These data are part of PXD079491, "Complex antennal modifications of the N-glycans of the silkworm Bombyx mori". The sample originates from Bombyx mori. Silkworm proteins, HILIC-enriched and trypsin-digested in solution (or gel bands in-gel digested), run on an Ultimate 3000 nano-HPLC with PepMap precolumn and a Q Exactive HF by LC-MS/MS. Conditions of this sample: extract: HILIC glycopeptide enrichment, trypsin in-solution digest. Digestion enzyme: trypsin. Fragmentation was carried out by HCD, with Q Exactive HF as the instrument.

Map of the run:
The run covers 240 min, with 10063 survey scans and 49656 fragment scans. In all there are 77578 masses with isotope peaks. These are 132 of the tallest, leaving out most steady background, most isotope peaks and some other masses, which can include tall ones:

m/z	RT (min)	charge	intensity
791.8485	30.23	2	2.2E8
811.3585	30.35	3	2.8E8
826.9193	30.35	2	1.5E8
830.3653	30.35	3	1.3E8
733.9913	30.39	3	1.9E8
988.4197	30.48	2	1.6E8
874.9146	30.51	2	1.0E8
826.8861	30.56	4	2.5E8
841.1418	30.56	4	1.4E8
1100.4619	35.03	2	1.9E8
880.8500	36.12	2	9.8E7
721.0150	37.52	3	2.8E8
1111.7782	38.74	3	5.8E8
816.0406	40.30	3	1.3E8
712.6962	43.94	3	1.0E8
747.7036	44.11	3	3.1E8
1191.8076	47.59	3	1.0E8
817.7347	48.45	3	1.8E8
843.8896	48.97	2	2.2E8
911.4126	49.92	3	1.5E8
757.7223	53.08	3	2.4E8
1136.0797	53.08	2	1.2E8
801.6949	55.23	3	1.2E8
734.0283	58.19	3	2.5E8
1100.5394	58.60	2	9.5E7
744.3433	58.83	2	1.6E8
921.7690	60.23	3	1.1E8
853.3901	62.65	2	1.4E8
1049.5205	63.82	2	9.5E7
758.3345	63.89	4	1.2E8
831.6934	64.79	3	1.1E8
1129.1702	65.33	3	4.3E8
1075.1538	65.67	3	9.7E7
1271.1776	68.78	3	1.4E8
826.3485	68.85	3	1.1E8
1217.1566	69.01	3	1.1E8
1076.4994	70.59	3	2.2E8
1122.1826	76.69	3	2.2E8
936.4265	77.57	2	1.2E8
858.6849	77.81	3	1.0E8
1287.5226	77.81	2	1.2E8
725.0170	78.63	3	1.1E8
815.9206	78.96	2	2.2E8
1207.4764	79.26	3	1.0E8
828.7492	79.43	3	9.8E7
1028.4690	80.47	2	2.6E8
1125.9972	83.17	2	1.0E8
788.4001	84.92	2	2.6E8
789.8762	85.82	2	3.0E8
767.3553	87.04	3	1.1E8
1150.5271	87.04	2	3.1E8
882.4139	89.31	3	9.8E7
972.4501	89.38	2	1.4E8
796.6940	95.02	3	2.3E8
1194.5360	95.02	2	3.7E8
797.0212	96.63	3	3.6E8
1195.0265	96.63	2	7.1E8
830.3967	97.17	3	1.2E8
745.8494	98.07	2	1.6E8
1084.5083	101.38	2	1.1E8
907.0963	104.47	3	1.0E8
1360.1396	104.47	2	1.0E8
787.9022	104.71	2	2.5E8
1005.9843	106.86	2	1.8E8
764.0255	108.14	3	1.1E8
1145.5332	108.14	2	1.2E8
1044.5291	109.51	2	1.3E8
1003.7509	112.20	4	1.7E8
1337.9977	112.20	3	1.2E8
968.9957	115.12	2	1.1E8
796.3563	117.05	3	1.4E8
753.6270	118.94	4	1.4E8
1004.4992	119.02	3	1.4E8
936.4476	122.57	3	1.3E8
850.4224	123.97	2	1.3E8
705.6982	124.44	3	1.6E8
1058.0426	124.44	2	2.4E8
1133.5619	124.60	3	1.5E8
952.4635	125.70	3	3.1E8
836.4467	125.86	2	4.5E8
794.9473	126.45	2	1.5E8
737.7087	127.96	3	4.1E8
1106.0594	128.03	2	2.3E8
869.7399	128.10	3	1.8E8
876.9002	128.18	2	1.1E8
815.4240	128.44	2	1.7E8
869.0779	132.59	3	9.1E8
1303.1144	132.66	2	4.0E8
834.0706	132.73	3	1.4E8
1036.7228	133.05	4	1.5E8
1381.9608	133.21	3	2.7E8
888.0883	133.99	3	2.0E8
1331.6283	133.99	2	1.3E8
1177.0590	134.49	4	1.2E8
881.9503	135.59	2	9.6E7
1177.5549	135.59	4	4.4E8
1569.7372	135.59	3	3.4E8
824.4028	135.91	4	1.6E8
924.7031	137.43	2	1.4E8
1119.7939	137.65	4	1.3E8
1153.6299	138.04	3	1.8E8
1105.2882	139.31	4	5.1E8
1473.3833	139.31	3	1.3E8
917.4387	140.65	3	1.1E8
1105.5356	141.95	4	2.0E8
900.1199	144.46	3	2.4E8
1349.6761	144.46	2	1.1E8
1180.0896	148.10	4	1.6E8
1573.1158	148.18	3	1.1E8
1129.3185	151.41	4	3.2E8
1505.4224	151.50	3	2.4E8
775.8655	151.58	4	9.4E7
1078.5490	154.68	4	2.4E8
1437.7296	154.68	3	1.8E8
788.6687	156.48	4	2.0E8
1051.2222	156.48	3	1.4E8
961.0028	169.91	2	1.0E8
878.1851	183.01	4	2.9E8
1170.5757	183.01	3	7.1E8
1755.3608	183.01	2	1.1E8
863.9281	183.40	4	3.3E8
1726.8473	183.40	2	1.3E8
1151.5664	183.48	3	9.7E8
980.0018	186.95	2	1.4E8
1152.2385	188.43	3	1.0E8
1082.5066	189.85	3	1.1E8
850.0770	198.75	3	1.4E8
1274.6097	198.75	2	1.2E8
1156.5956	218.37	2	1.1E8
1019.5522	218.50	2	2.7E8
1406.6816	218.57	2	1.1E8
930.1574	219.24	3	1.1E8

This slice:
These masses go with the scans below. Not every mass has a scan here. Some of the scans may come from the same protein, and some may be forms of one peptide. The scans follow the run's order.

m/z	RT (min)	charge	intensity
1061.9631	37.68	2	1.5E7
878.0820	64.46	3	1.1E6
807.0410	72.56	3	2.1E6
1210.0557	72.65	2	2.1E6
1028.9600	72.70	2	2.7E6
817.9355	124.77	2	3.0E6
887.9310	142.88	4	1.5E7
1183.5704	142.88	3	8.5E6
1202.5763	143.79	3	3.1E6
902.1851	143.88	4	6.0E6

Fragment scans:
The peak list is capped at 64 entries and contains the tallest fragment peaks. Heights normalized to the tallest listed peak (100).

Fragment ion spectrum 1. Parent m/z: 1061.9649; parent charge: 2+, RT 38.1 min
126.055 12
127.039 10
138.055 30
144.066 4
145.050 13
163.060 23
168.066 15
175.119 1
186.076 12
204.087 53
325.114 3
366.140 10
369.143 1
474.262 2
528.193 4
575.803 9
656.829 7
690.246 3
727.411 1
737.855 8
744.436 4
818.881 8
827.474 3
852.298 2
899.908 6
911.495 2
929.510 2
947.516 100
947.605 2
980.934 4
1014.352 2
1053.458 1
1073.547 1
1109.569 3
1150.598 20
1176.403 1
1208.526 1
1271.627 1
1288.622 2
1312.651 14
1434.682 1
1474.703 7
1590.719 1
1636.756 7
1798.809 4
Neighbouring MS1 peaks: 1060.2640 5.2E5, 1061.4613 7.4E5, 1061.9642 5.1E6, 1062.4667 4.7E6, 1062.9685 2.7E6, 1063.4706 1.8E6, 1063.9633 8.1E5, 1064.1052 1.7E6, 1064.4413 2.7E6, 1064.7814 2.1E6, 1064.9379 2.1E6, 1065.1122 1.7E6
Candidates, best first:
#1 DDNTSPGDISTSSNNQNSNR: toss-up, 60%
From: Zinc finger protein 106 (101740758, A0A8R1WGZ0), if the peptide is right
What each peak is:
m/z 175.119: y1+
m/z 1208.526: y11+
m/z 1590.719: y15+

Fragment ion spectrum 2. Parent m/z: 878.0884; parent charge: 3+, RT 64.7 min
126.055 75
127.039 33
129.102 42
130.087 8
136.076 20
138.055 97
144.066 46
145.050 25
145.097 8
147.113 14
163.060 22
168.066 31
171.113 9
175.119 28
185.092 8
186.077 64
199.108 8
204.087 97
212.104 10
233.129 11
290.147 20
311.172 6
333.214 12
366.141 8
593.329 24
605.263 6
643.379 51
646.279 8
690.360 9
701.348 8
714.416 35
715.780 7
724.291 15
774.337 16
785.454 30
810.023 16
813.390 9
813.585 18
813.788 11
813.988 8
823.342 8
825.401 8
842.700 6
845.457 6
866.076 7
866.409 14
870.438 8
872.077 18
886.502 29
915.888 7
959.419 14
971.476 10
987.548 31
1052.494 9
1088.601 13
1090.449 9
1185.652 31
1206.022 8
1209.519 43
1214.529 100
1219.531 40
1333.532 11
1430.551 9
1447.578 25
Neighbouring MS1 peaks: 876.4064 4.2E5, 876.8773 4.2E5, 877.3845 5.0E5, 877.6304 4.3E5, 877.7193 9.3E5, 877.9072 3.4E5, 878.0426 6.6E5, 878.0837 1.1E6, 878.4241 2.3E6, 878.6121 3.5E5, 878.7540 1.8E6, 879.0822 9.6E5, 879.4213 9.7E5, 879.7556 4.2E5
Candidates, best first:
#1 KLSEAGDC[+57.0215]NDENNPTTTAAPNVSVK: near certain, 99%
From: UBR-type domain-containing protein (A0A8R2M1Z7)
What each peak is:
m/z 129.102: y1-H2O+
m/z 130.087: y1-NH3+
m/z 147.113: y1+
m/z 311.172: PNV internal
m/z 333.214: y3+
m/z 593.329: y12++
m/z 643.379: y6+
m/z 701.348: b7+
m/z 714.416: y7+
m/z 715.780: b13-NH3++
m/z 724.291: b13++
m/z 785.454: y8+
m/z 823.342: b15++
m/z 872.077: p-H2O+++
m/z 886.502: y9+
m/z 987.548: y10+
m/z 1088.601: y11+
m/z 1090.449: b10+
m/z 1185.652: y12+
m/z 1333.532: b12+
m/z 1430.551: b13-NH3+
m/z 1447.578: b13+

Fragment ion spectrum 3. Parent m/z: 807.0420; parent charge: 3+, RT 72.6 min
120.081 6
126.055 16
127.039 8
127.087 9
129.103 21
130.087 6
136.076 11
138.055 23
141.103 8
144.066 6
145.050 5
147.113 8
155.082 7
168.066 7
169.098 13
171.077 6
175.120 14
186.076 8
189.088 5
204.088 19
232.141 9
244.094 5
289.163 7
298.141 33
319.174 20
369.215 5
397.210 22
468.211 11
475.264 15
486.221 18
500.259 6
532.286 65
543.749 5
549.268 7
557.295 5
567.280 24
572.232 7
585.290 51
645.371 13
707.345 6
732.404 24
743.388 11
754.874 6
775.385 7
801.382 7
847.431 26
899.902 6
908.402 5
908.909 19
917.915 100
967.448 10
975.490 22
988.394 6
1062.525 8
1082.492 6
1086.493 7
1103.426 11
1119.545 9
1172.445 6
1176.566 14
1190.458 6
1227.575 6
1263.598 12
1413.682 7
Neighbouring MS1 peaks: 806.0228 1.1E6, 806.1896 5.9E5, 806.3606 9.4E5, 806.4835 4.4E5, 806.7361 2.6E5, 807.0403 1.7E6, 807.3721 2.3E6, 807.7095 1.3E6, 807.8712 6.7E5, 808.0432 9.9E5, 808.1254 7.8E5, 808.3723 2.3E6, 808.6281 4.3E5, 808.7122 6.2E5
Candidates, best first:
#1 TSPAEVPGSGGSESGGSGADSIGGVSGR: near certain, 99%
From: UBR-type domain-containing protein (A0A8R2M1Z7)
What each peak is:
m/z 127.087: PG-CO internal
m/z 141.103: PA-CO internal
m/z 155.082: PG internal
m/z 169.098: PA internal
m/z 171.077: b2-H2O+
m/z 175.120: y1+
m/z 189.088: b2+
m/z 232.141: y2+
m/z 244.094: GAD internal
m/z 298.141: PAE internal
m/z 319.174: y3+
m/z 397.210: PAEV internal
m/z 468.211: b5-H2O+
m/z 475.264: y5+
m/z 486.221: b5+
m/z 532.286: y6+
m/z 557.295: a6+
m/z 567.280: b6-H2O+
m/z 585.290: b6+
m/z 645.371: y7+
m/z 732.404: y8+
m/z 847.431: y9+
m/z 908.909: y22-H2O++
m/z 917.915: y22++
m/z 967.448: y23++
m/z 975.490: y11+
m/z 1062.525: y12+
m/z 1119.545: y13+
m/z 1176.566: y14+
m/z 1263.598: y15+

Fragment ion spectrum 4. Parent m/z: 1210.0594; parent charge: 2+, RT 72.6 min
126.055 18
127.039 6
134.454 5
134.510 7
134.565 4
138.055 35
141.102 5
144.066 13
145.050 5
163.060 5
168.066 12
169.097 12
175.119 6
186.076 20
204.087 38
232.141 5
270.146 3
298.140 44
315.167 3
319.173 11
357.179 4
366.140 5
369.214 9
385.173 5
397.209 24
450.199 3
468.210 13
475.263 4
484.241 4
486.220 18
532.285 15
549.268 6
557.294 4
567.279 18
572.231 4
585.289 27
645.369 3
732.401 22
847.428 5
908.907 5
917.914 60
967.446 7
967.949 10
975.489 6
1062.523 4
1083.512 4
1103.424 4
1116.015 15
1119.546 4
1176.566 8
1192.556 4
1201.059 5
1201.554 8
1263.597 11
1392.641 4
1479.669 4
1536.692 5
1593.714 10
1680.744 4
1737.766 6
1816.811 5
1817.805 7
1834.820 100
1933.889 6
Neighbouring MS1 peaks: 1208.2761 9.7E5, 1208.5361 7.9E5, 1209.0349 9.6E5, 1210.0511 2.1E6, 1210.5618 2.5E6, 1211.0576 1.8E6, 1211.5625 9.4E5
Same neutral mass as scan 3, in a different charge state and at about the same time. Shared peaks include scan 3's y9+, y11+, y12+, y13+, y14+, y15+, y22++ and y23++.
Candidates, best first:
#1 TSPAEVPGSGGSESGGSGADSIGGVSGR: near certain, 99%
From: UBR-type domain-containing protein (A0A8R2M1Z7)
What each peak is:
m/z 141.102: PA-CO internal
m/z 169.097: PA internal
m/z 175.119: y1+
m/z 232.141: y2+
m/z 298.140: PAE internal
m/z 315.167: SIGG internal
m/z 319.173: y3+
m/z 357.179: b4+
m/z 385.173: SPAE internal
m/z 397.209: PAEV internal
m/z 468.210: b5-H2O+
m/z 475.263: y5+
m/z 486.220: b5+
m/z 532.285: y6+
m/z 557.294: a6+
m/z 567.279: b6-H2O+
m/z 585.289: b6+
m/z 645.369: y7+
m/z 732.401: y8+
m/z 847.428: y9+
m/z 908.907: y22-H2O++
m/z 917.914: y22++
m/z 967.446: y23++
m/z 967.949: y23++ isotope
m/z 975.489: y11+
m/z 1062.523: y12+
m/z 1116.015: y26++
m/z 1119.546: y13+
m/z 1176.566: y14+
m/z 1201.059: p-H2O++
m/z 1201.554: p-H2O++ isotope
m/z 1263.597: y15+
m/z 1392.641: y16+
m/z 1479.669: y17+
m/z 1536.692: y18+
m/z 1593.714: y19+
m/z 1680.744: y20+
m/z 1737.766: y21+
m/z 1816.811: y22-H2O+
m/z 1817.805: y22-NH3+
m/z 1834.820: y22+
m/z 1933.889: y23+

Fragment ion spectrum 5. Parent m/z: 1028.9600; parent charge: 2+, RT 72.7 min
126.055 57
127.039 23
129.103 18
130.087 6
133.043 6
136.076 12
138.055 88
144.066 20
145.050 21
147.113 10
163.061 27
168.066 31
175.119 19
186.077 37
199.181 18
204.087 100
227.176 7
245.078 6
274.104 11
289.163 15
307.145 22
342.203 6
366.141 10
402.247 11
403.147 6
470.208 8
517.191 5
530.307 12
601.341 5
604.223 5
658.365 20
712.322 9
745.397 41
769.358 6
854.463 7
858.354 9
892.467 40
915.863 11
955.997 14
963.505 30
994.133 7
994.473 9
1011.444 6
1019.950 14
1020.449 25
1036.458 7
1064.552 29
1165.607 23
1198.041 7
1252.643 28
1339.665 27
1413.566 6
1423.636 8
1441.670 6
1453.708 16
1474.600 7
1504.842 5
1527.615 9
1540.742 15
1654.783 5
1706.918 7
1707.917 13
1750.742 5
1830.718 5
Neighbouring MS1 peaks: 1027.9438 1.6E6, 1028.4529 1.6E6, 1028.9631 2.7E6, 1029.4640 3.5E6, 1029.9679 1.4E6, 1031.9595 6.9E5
Candidates, best first:
#1 TGDENSNSSTTAFSGAQINR: near certain, 99%
From: UBR-type domain-containing protein (A0A8R2M1Z7)
What each peak is:
m/z 175.119: y1+
m/z 274.104: b3+
m/z 289.163: y2+
m/z 402.247: y3+
m/z 403.147: b4+
m/z 517.191: b5+
m/z 530.307: y4+
m/z 601.341: y5+
m/z 604.223: b6+
m/z 658.365: y6+
m/z 745.397: y7+
m/z 892.467: y8+
m/z 963.505: y9+
m/z 1020.449: p-NH3++
m/z 1064.552: y10+
m/z 1165.607: y11+
m/z 1252.643: y12+
m/z 1339.665: y13+
m/z 1453.708: y14+
m/z 1527.615: b16+
m/z 1540.742: y15+
m/z 1654.783: y16+

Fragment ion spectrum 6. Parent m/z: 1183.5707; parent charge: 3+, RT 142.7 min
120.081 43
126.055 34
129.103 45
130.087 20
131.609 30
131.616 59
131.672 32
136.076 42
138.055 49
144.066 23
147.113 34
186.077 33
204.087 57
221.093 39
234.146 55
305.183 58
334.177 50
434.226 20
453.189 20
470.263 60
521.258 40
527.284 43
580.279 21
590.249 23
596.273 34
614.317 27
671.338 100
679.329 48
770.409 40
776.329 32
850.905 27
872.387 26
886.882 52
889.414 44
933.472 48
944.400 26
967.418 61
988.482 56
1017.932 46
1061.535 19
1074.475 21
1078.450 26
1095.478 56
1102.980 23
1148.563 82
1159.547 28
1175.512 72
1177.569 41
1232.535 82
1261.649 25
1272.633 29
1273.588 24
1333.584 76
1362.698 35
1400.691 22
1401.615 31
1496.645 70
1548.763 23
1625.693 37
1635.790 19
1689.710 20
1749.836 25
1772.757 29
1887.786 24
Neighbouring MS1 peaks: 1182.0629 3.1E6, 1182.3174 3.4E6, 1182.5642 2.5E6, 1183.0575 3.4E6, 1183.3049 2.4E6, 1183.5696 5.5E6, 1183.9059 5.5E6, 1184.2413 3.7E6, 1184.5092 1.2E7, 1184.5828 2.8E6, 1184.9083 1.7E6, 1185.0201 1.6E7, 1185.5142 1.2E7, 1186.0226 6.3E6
Candidates, best first:
#1 EWHHWLVGNIQGNEVNSGETLSQYVGSGPPEK: near certain, 99%
From: Phosphatidylethanolamine-binding protein (100101169, A0A8R2GD81)
What each peak is:
m/z 129.103: y1-H2O+
m/z 130.087: y1-NH3+
m/z 136.076: immonium Y
m/z 147.113: y1+
m/z 453.189: b3+
m/z 470.263: y4+
m/z 527.284: y5+
m/z 580.279: b9++
m/z 590.249: b4+
m/z 614.317: y6+
m/z 671.338: y7+
m/z 770.409: y8+
m/z 776.329: b5+
m/z 850.905: b14++
m/z 889.414: b6+
m/z 933.472: y9+
m/z 988.482: b7+
m/z 1061.535: y10+
m/z 1148.563: y11+
m/z 1159.547: b9+
m/z 1177.569: p-H2O+++
m/z 1261.649: y12+
m/z 1272.633: b10+
m/z 1362.698: y13+
m/z 1400.691: b11+
m/z 1548.763: y15+
m/z 1635.790: y16+
m/z 1749.836: y17+
Likely interfering peptide: YGLFDFEYTHQC[+57.0215]QGTSEASK, charge 2, m/z 1184.52; its peaks: b2+ 221.093, y2+ 234.146, y3+ 305.183, b3+ 334.177, y4+ 434.226, y5+ 521.258, b5+ 596.273, y7+ 679.329, b7+ 872.387, y9+ 967.418, y10+ 1095.478, y11+ 1232.535, y12+ 1333.584, b11+ 1401.615, y13+ 1496.645, y14+ 1625.693, b13+ 1689.710, y15+ 1772.757, y16+ 1887.786

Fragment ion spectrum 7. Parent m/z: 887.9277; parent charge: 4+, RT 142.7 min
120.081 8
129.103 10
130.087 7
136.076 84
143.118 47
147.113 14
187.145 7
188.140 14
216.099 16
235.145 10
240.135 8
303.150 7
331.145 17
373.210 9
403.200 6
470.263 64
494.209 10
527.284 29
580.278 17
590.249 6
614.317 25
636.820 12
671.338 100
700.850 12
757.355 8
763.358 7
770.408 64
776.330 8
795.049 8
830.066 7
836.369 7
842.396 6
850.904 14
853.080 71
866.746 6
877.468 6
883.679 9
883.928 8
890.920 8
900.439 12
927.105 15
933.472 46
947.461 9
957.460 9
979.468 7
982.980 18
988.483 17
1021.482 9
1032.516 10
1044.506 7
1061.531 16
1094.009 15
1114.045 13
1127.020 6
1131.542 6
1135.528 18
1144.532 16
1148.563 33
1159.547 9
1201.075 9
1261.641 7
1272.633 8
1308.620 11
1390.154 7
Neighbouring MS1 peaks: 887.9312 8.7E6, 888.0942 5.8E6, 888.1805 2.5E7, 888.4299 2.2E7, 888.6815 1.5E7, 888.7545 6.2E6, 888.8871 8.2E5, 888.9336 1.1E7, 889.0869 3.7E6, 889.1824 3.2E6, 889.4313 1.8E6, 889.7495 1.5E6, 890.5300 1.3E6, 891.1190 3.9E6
Same neutral mass as scan 6, in a different charge state and at about the same time. Shared peaks include that scan's y5+, y6+, y7+, y8+, y9+, y10+, y11+ and y12+.
Candidates, best first:
#1 EWHHWLVGNIQGNEVNSGETLSQYVGSGPPEK: near certain, 99%
From: Phosphatidylethanolamine-binding protein (100101169, A0A8R2GD81)
What each peak is:
m/z 129.103: y1-H2O+
m/z 130.087: y1-NH3+
m/z 136.076: immonium Y
m/z 147.113: y1+
m/z 216.099: SQ internal
m/z 373.210: y3+
m/z 470.263: y4+
m/z 527.284: y5+
m/z 580.278: b9++
m/z 590.249: b4+
m/z 614.317: y6+
m/z 636.820: b10++
m/z 671.338: y7+
m/z 700.850: b11++
m/z 763.358: b20+++
m/z 770.408: y8+
m/z 776.330: b5+
m/z 830.066: b22+++
m/z 842.396: b14-NH3++
m/z 850.904: b14++
m/z 883.679: p-NH3++++
m/z 883.928: p-NH3++++ isotope
m/z 900.439: b15++
m/z 927.105: b24+++
m/z 933.472: y9+
m/z 957.460: b16++
m/z 988.483: b7+
m/z 1044.506: y10-NH3+
m/z 1061.531: y10+
m/z 1094.009: b19++
m/z 1131.542: y11-NH3+
m/z 1135.528: b20-H2O++
m/z 1144.532: b20++
m/z 1148.563: y11+
m/z 1159.547: b9+
m/z 1201.075: b21++
m/z 1261.641: y12+
m/z 1272.633: b10+
m/z 1308.620: b23++
m/z 1390.154: b24++

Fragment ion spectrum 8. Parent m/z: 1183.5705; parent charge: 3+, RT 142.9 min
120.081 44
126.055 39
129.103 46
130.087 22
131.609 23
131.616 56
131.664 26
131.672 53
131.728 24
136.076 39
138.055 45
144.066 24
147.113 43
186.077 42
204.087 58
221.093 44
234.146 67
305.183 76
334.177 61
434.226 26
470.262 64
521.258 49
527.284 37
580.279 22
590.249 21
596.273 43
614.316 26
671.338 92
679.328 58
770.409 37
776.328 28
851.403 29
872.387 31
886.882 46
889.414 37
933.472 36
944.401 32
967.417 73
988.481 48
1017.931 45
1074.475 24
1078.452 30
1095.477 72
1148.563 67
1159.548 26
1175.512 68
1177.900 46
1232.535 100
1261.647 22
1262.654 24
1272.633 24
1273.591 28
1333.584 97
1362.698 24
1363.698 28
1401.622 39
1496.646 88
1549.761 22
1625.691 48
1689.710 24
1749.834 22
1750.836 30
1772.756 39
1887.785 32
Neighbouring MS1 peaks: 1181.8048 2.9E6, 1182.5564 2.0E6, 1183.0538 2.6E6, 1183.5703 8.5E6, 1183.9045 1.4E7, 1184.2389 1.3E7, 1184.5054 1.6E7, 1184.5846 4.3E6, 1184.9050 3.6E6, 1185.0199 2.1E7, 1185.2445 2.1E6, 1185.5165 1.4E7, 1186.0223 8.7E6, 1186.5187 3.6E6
The same precursor as scan 6 and at about the same time. The peaks in common include scan 6's y6+, y7+, y8+, y9+, y11+, y12+, y13+ and y17+.
Candidates, best first:
#1 EWHHWLVGNIQGNEVNSGETLSQYVGSGPPEK: near certain, 98%
From: Phosphatidylethanolamine-binding protein (100101169, A0A8R2GD81)
What each peak is:
m/z 129.103: y1-H2O+
m/z 130.087: y1-NH3+
m/z 136.076: immonium Y
m/z 147.113: y1+
m/z 470.262: y4+
m/z 527.284: y5+
m/z 580.279: b9++
m/z 590.249: b4+
m/z 614.316: y6+
m/z 671.338: y7+
m/z 770.409: y8+
m/z 776.328: b5+
m/z 889.414: b6+
m/z 933.472: y9+
m/z 988.481: b7+
m/z 1148.563: y11+
m/z 1159.548: b9+
m/z 1177.900: p-NH3+++
m/z 1261.647: y12+
m/z 1262.654: y12+ isotope
m/z 1272.633: b10+
m/z 1362.698: y13+
m/z 1363.698: y13+ isotope
m/z 1749.834: y17+
m/z 1750.836: y17+ isotope
Likely interfering peptide: YGLFDFEYTHQC[+57.0215]QGTSEASK, charge 2, m/z 1184.52; its peaks: b2+ 221.093, y2+ 234.146, y3+ 305.183, b3+ 334.177, y4+ 434.226, y5+ 521.258, b5+ 596.273, y7+ 679.328, b7+ 872.387, y9+ 967.417, y10+ 1095.477, y11+ 1232.535, y12+ 1333.584, b11+ 1401.622, y13+ 1496.646, y14+ 1625.691, b13+ 1689.710, y15+ 1772.756, y16+ 1887.785

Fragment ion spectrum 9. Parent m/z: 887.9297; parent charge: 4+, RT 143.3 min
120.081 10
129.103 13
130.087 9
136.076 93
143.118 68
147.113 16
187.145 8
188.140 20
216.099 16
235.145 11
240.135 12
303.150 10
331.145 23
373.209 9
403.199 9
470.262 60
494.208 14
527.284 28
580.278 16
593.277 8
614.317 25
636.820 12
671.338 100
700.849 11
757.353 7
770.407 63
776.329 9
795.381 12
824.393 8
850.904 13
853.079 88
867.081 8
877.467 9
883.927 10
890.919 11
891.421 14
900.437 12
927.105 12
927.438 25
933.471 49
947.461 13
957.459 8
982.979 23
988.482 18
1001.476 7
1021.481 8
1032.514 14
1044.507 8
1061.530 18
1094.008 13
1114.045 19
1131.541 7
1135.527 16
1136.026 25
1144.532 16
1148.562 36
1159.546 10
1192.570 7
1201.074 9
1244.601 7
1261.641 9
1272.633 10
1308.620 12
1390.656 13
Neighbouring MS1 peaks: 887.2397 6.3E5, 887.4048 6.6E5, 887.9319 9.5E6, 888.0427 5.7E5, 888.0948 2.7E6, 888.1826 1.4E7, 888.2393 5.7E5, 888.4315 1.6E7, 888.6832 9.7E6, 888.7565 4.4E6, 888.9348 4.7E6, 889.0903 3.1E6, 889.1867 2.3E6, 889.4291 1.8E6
The same neutral mass as scan 8, in a different charge state and at about the same time. The peaks in common include scan 8's y4+, y5+, y6+, y7+, y8+, y9+, y11+ and y12+.
Candidates, best first:
#1 EWHHWLVGNIQGNEVNSGETLSQYVGSGPPEK: near certain, 99%
From: Phosphatidylethanolamine-binding protein (100101169, A0A8R2GD81)
What each peak is:
m/z 129.103: y1-H2O+
m/z 130.087: y1-NH3+
m/z 136.076: immonium Y
m/z 147.113: y1+
m/z 216.099: SQ internal
m/z 373.209: y3+
m/z 470.262: y4+
m/z 527.284: y5+
m/z 580.278: b9++
m/z 614.317: y6+
m/z 636.820: b10++
m/z 671.338: y7+
m/z 700.849: b11++
m/z 770.407: y8+
m/z 776.329: b5+
m/z 850.904: b14++
m/z 900.437: b15++
m/z 927.105: b24+++
m/z 927.438: b24+++ isotope
m/z 933.471: y9+
m/z 957.459: b16++
m/z 988.482: b7+
m/z 1044.507: y10-NH3+
m/z 1061.530: y10+
m/z 1094.008: b19++
m/z 1131.541: y11-NH3+
m/z 1135.527: b20-H2O++
m/z 1136.026: b20-NH3++
m/z 1144.532: b20++
m/z 1148.562: y11+
m/z 1159.546: b9+
m/z 1192.570: b21-NH3++
m/z 1201.074: b21++
m/z 1244.601: b22++
m/z 1261.641: y12+
m/z 1272.633: b10+
m/z 1308.620: b23++

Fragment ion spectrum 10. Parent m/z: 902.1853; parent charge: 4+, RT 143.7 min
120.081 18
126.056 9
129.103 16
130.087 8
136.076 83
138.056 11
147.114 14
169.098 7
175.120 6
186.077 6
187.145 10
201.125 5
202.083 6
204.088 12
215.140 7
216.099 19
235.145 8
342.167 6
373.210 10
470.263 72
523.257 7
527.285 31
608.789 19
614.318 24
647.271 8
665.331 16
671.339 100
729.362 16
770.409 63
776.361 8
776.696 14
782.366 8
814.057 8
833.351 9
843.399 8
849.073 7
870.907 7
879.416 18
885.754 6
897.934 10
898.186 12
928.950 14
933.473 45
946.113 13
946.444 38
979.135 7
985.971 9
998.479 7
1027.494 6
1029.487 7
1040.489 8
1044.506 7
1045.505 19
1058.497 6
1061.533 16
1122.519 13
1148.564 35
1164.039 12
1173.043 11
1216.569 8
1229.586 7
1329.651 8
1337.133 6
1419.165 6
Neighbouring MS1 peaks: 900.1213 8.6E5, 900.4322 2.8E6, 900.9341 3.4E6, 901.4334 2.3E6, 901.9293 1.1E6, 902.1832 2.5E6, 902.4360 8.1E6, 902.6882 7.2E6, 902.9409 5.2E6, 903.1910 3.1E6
Candidates, best first:
#1 EWHH[+57.0215]WLVGNIQGNEVNSGETLSQYVGSGPPEK: long shot, 30%
#2 EWH[+57.0215]HWLVGNIQGNEVNSGETLSQYVGSGPPEK: long shot, 30%
#3 [+57.0215]-EWHHWLVGNIQGNEVNSGETLSQYVGSGPPEK: long shot, 10%
From: Phosphatidylethanolamine-binding protein (100101169, A0A8R2GD81), if the peptide is right
What each peak is (top candidate):
m/z 129.103: y1-H2O+
m/z 130.087: y1-NH3+
m/z 136.076: immonium Y
m/z 147.114: y1+
m/z 187.145: TL-CO internal
m/z 201.125: LS internal
m/z 202.083: NS internal
m/z 215.140: TL internal
m/z 216.099: SQ internal
m/z 373.210: y3+
m/z 470.263: y4+
m/z 523.257: b7++
m/z 527.285: y5+
m/z 608.789: b9++
m/z 614.318: y6+
m/z 647.271: b4+
m/z 665.331: b10++
m/z 671.339: y7+
m/z 729.362: b11++
m/z 770.409: y8+
m/z 782.366: b20+++
m/z 833.351: b5+
m/z 849.073: b22+++
m/z 870.907: b14-NH3++
m/z 879.416: b14++
m/z 897.934: p-NH3++++
m/z 898.186: p-NH3++++ isotope
m/z 928.950: b15++
m/z 933.473: y9+
m/z 946.113: b24+++
m/z 946.444: b6+
m/z 979.135: b25+++
m/z 985.971: b16++
m/z 1027.494: b7-H2O+
m/z 1029.487: b17++
m/z 1044.506: y10-NH3+
m/z 1045.505: b7+
m/z 1061.533: y10+
m/z 1122.519: b19++
m/z 1148.564: y11+
m/z 1164.039: b20-H2O++
m/z 1173.043: b20++
m/z 1216.569: b9+
m/z 1229.586: b21++
m/z 1329.651: b10+
m/z 1337.133: b23++

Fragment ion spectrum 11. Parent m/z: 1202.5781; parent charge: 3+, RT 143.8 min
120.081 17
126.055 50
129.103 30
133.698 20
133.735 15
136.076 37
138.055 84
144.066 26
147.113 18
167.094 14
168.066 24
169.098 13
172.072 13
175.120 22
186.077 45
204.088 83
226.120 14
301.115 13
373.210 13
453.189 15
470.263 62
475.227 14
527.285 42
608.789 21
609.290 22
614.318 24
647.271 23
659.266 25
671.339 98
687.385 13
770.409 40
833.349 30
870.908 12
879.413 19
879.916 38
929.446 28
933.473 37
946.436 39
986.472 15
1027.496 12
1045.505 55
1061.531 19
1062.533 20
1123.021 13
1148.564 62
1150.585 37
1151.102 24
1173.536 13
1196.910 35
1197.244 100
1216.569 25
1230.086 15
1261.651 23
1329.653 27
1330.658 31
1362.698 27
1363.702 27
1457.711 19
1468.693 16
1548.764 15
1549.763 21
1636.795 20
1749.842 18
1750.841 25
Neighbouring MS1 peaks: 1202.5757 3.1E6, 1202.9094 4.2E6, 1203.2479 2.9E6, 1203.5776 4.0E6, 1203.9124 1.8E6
Compared with scan 6, the neutral mass is about 57.02 Da heavier. Recurring here: that scan's y8+, y9+, y10+, y11+, y12+, y13+, y15+ and y17+. Moved by the same mass: scan 6's b4+ to 647.271, b5+ to 833.349, b6+ to 946.436, b7+ to 1045.505, b9+ to 1216.569.
Candidates, best first:
#1 EWHH[+57.0215]WLVGNIQGNEVNSGETLSQYVGSGPPEK: likely, 65%
#2 EWH[+57.0215]HWLVGNIQGNEVNSGETLSQYVGSGPPEK: long shot, 5%
From: Phosphatidylethanolamine-binding protein (100101169, A0A8R2GD81), if the peptide is right
What each peak is (top candidate):
m/z 129.103: y1-H2O+
m/z 136.076: immonium Y
m/z 147.113: y1+
m/z 172.072: GN internal
m/z 301.115: GNE internal
m/z 373.210: y3+
m/z 453.189: b3+
m/z 470.263: y4+
m/z 527.285: y5+
m/z 608.789: b9++
m/z 609.290: b9++ isotope
m/z 614.318: y6+
m/z 647.271: b4+
m/z 671.339: y7+
m/z 770.409: y8+
m/z 833.349: b5+
m/z 870.908: b14-NH3++
m/z 879.413: b14++
m/z 879.916: b14++ isotope
m/z 933.473: y9+
m/z 946.436: b6+
m/z 1027.496: b7-H2O+
m/z 1045.505: b7+
m/z 1061.531: y10+
m/z 1062.533: y10+ isotope
m/z 1148.564: y11+
m/z 1196.910: p-NH3+++
m/z 1197.244: p-NH3+++ isotope
m/z 1216.569: b9+
m/z 1261.651: y12+
m/z 1329.653: b10+
m/z 1330.658: y26++
m/z 1362.698: y13+
m/z 1363.702: y13+ isotope
m/z 1457.711: b11+
m/z 1548.764: y15+
m/z 1549.763: y15+ isotope
m/z 1636.795: y30-H2O++
m/z 1749.842: y17+
m/z 1750.841: y17+ isotope

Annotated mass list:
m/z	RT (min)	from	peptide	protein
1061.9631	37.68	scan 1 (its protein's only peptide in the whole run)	DDNTSPGDISTSSNNQNSNR (uncertain)	Zinc finger protein 106 (A0A8R1WGZ0), if the peptide is right (rests on one peptide)
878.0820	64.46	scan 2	KLSEAGDC[+57.0215]NDENNPTTTAAPNVSVK	UBR-type domain-containing protein (A0A8R2M1Z7)
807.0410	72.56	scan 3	TSPAEVPGSGGSESGGSGADSIGGVSGR	UBR-type domain-containing protein (A0A8R2M1Z7)
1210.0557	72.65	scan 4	TSPAEVPGSGGSESGGSGADSIGGVSGR	UBR-type domain-containing protein (A0A8R2M1Z7)
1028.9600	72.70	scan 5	TGDENSNSSTTAFSGAQINR	UBR-type domain-containing protein (A0A8R2M1Z7)
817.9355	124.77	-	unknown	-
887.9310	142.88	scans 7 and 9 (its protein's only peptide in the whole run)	EWHHWLVGNIQGNEVNSGETLSQYVGSGPPEK	Phosphatidylethanolamine-binding protein (A0A8R2GD81) (rests on one peptide)
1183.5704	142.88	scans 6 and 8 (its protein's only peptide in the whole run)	EWHHWLVGNIQGNEVNSGETLSQYVGSGPPEK	Phosphatidylethanolamine-binding protein (A0A8R2GD81) (rests on one peptide)
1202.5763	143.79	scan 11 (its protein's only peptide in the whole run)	EWHH[+57.0215]WLVGNIQGNEVNSGETLSQYVGSGPPEK (uncertain)	Phosphatidylethanolamine-binding protein (A0A8R2GD81), if the peptide is right (rests on one peptide)
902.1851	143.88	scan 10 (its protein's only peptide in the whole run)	EWHH[+57.0215]WLVGNIQGNEVNSGETLSQYVGSGPPEK (only a guess)	Phosphatidylethanolamine-binding protein (A0A8R2GD81), if the peptide is right (rests on one peptide)

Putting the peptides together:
- Scans 2, 3, 4 and 5: 3 peptides of UBR-type domain-containing protein (A0A8R2M1Z7). These scans cover residues 96-120, 2919-2946 and 3804-3823 of its 5256 residues.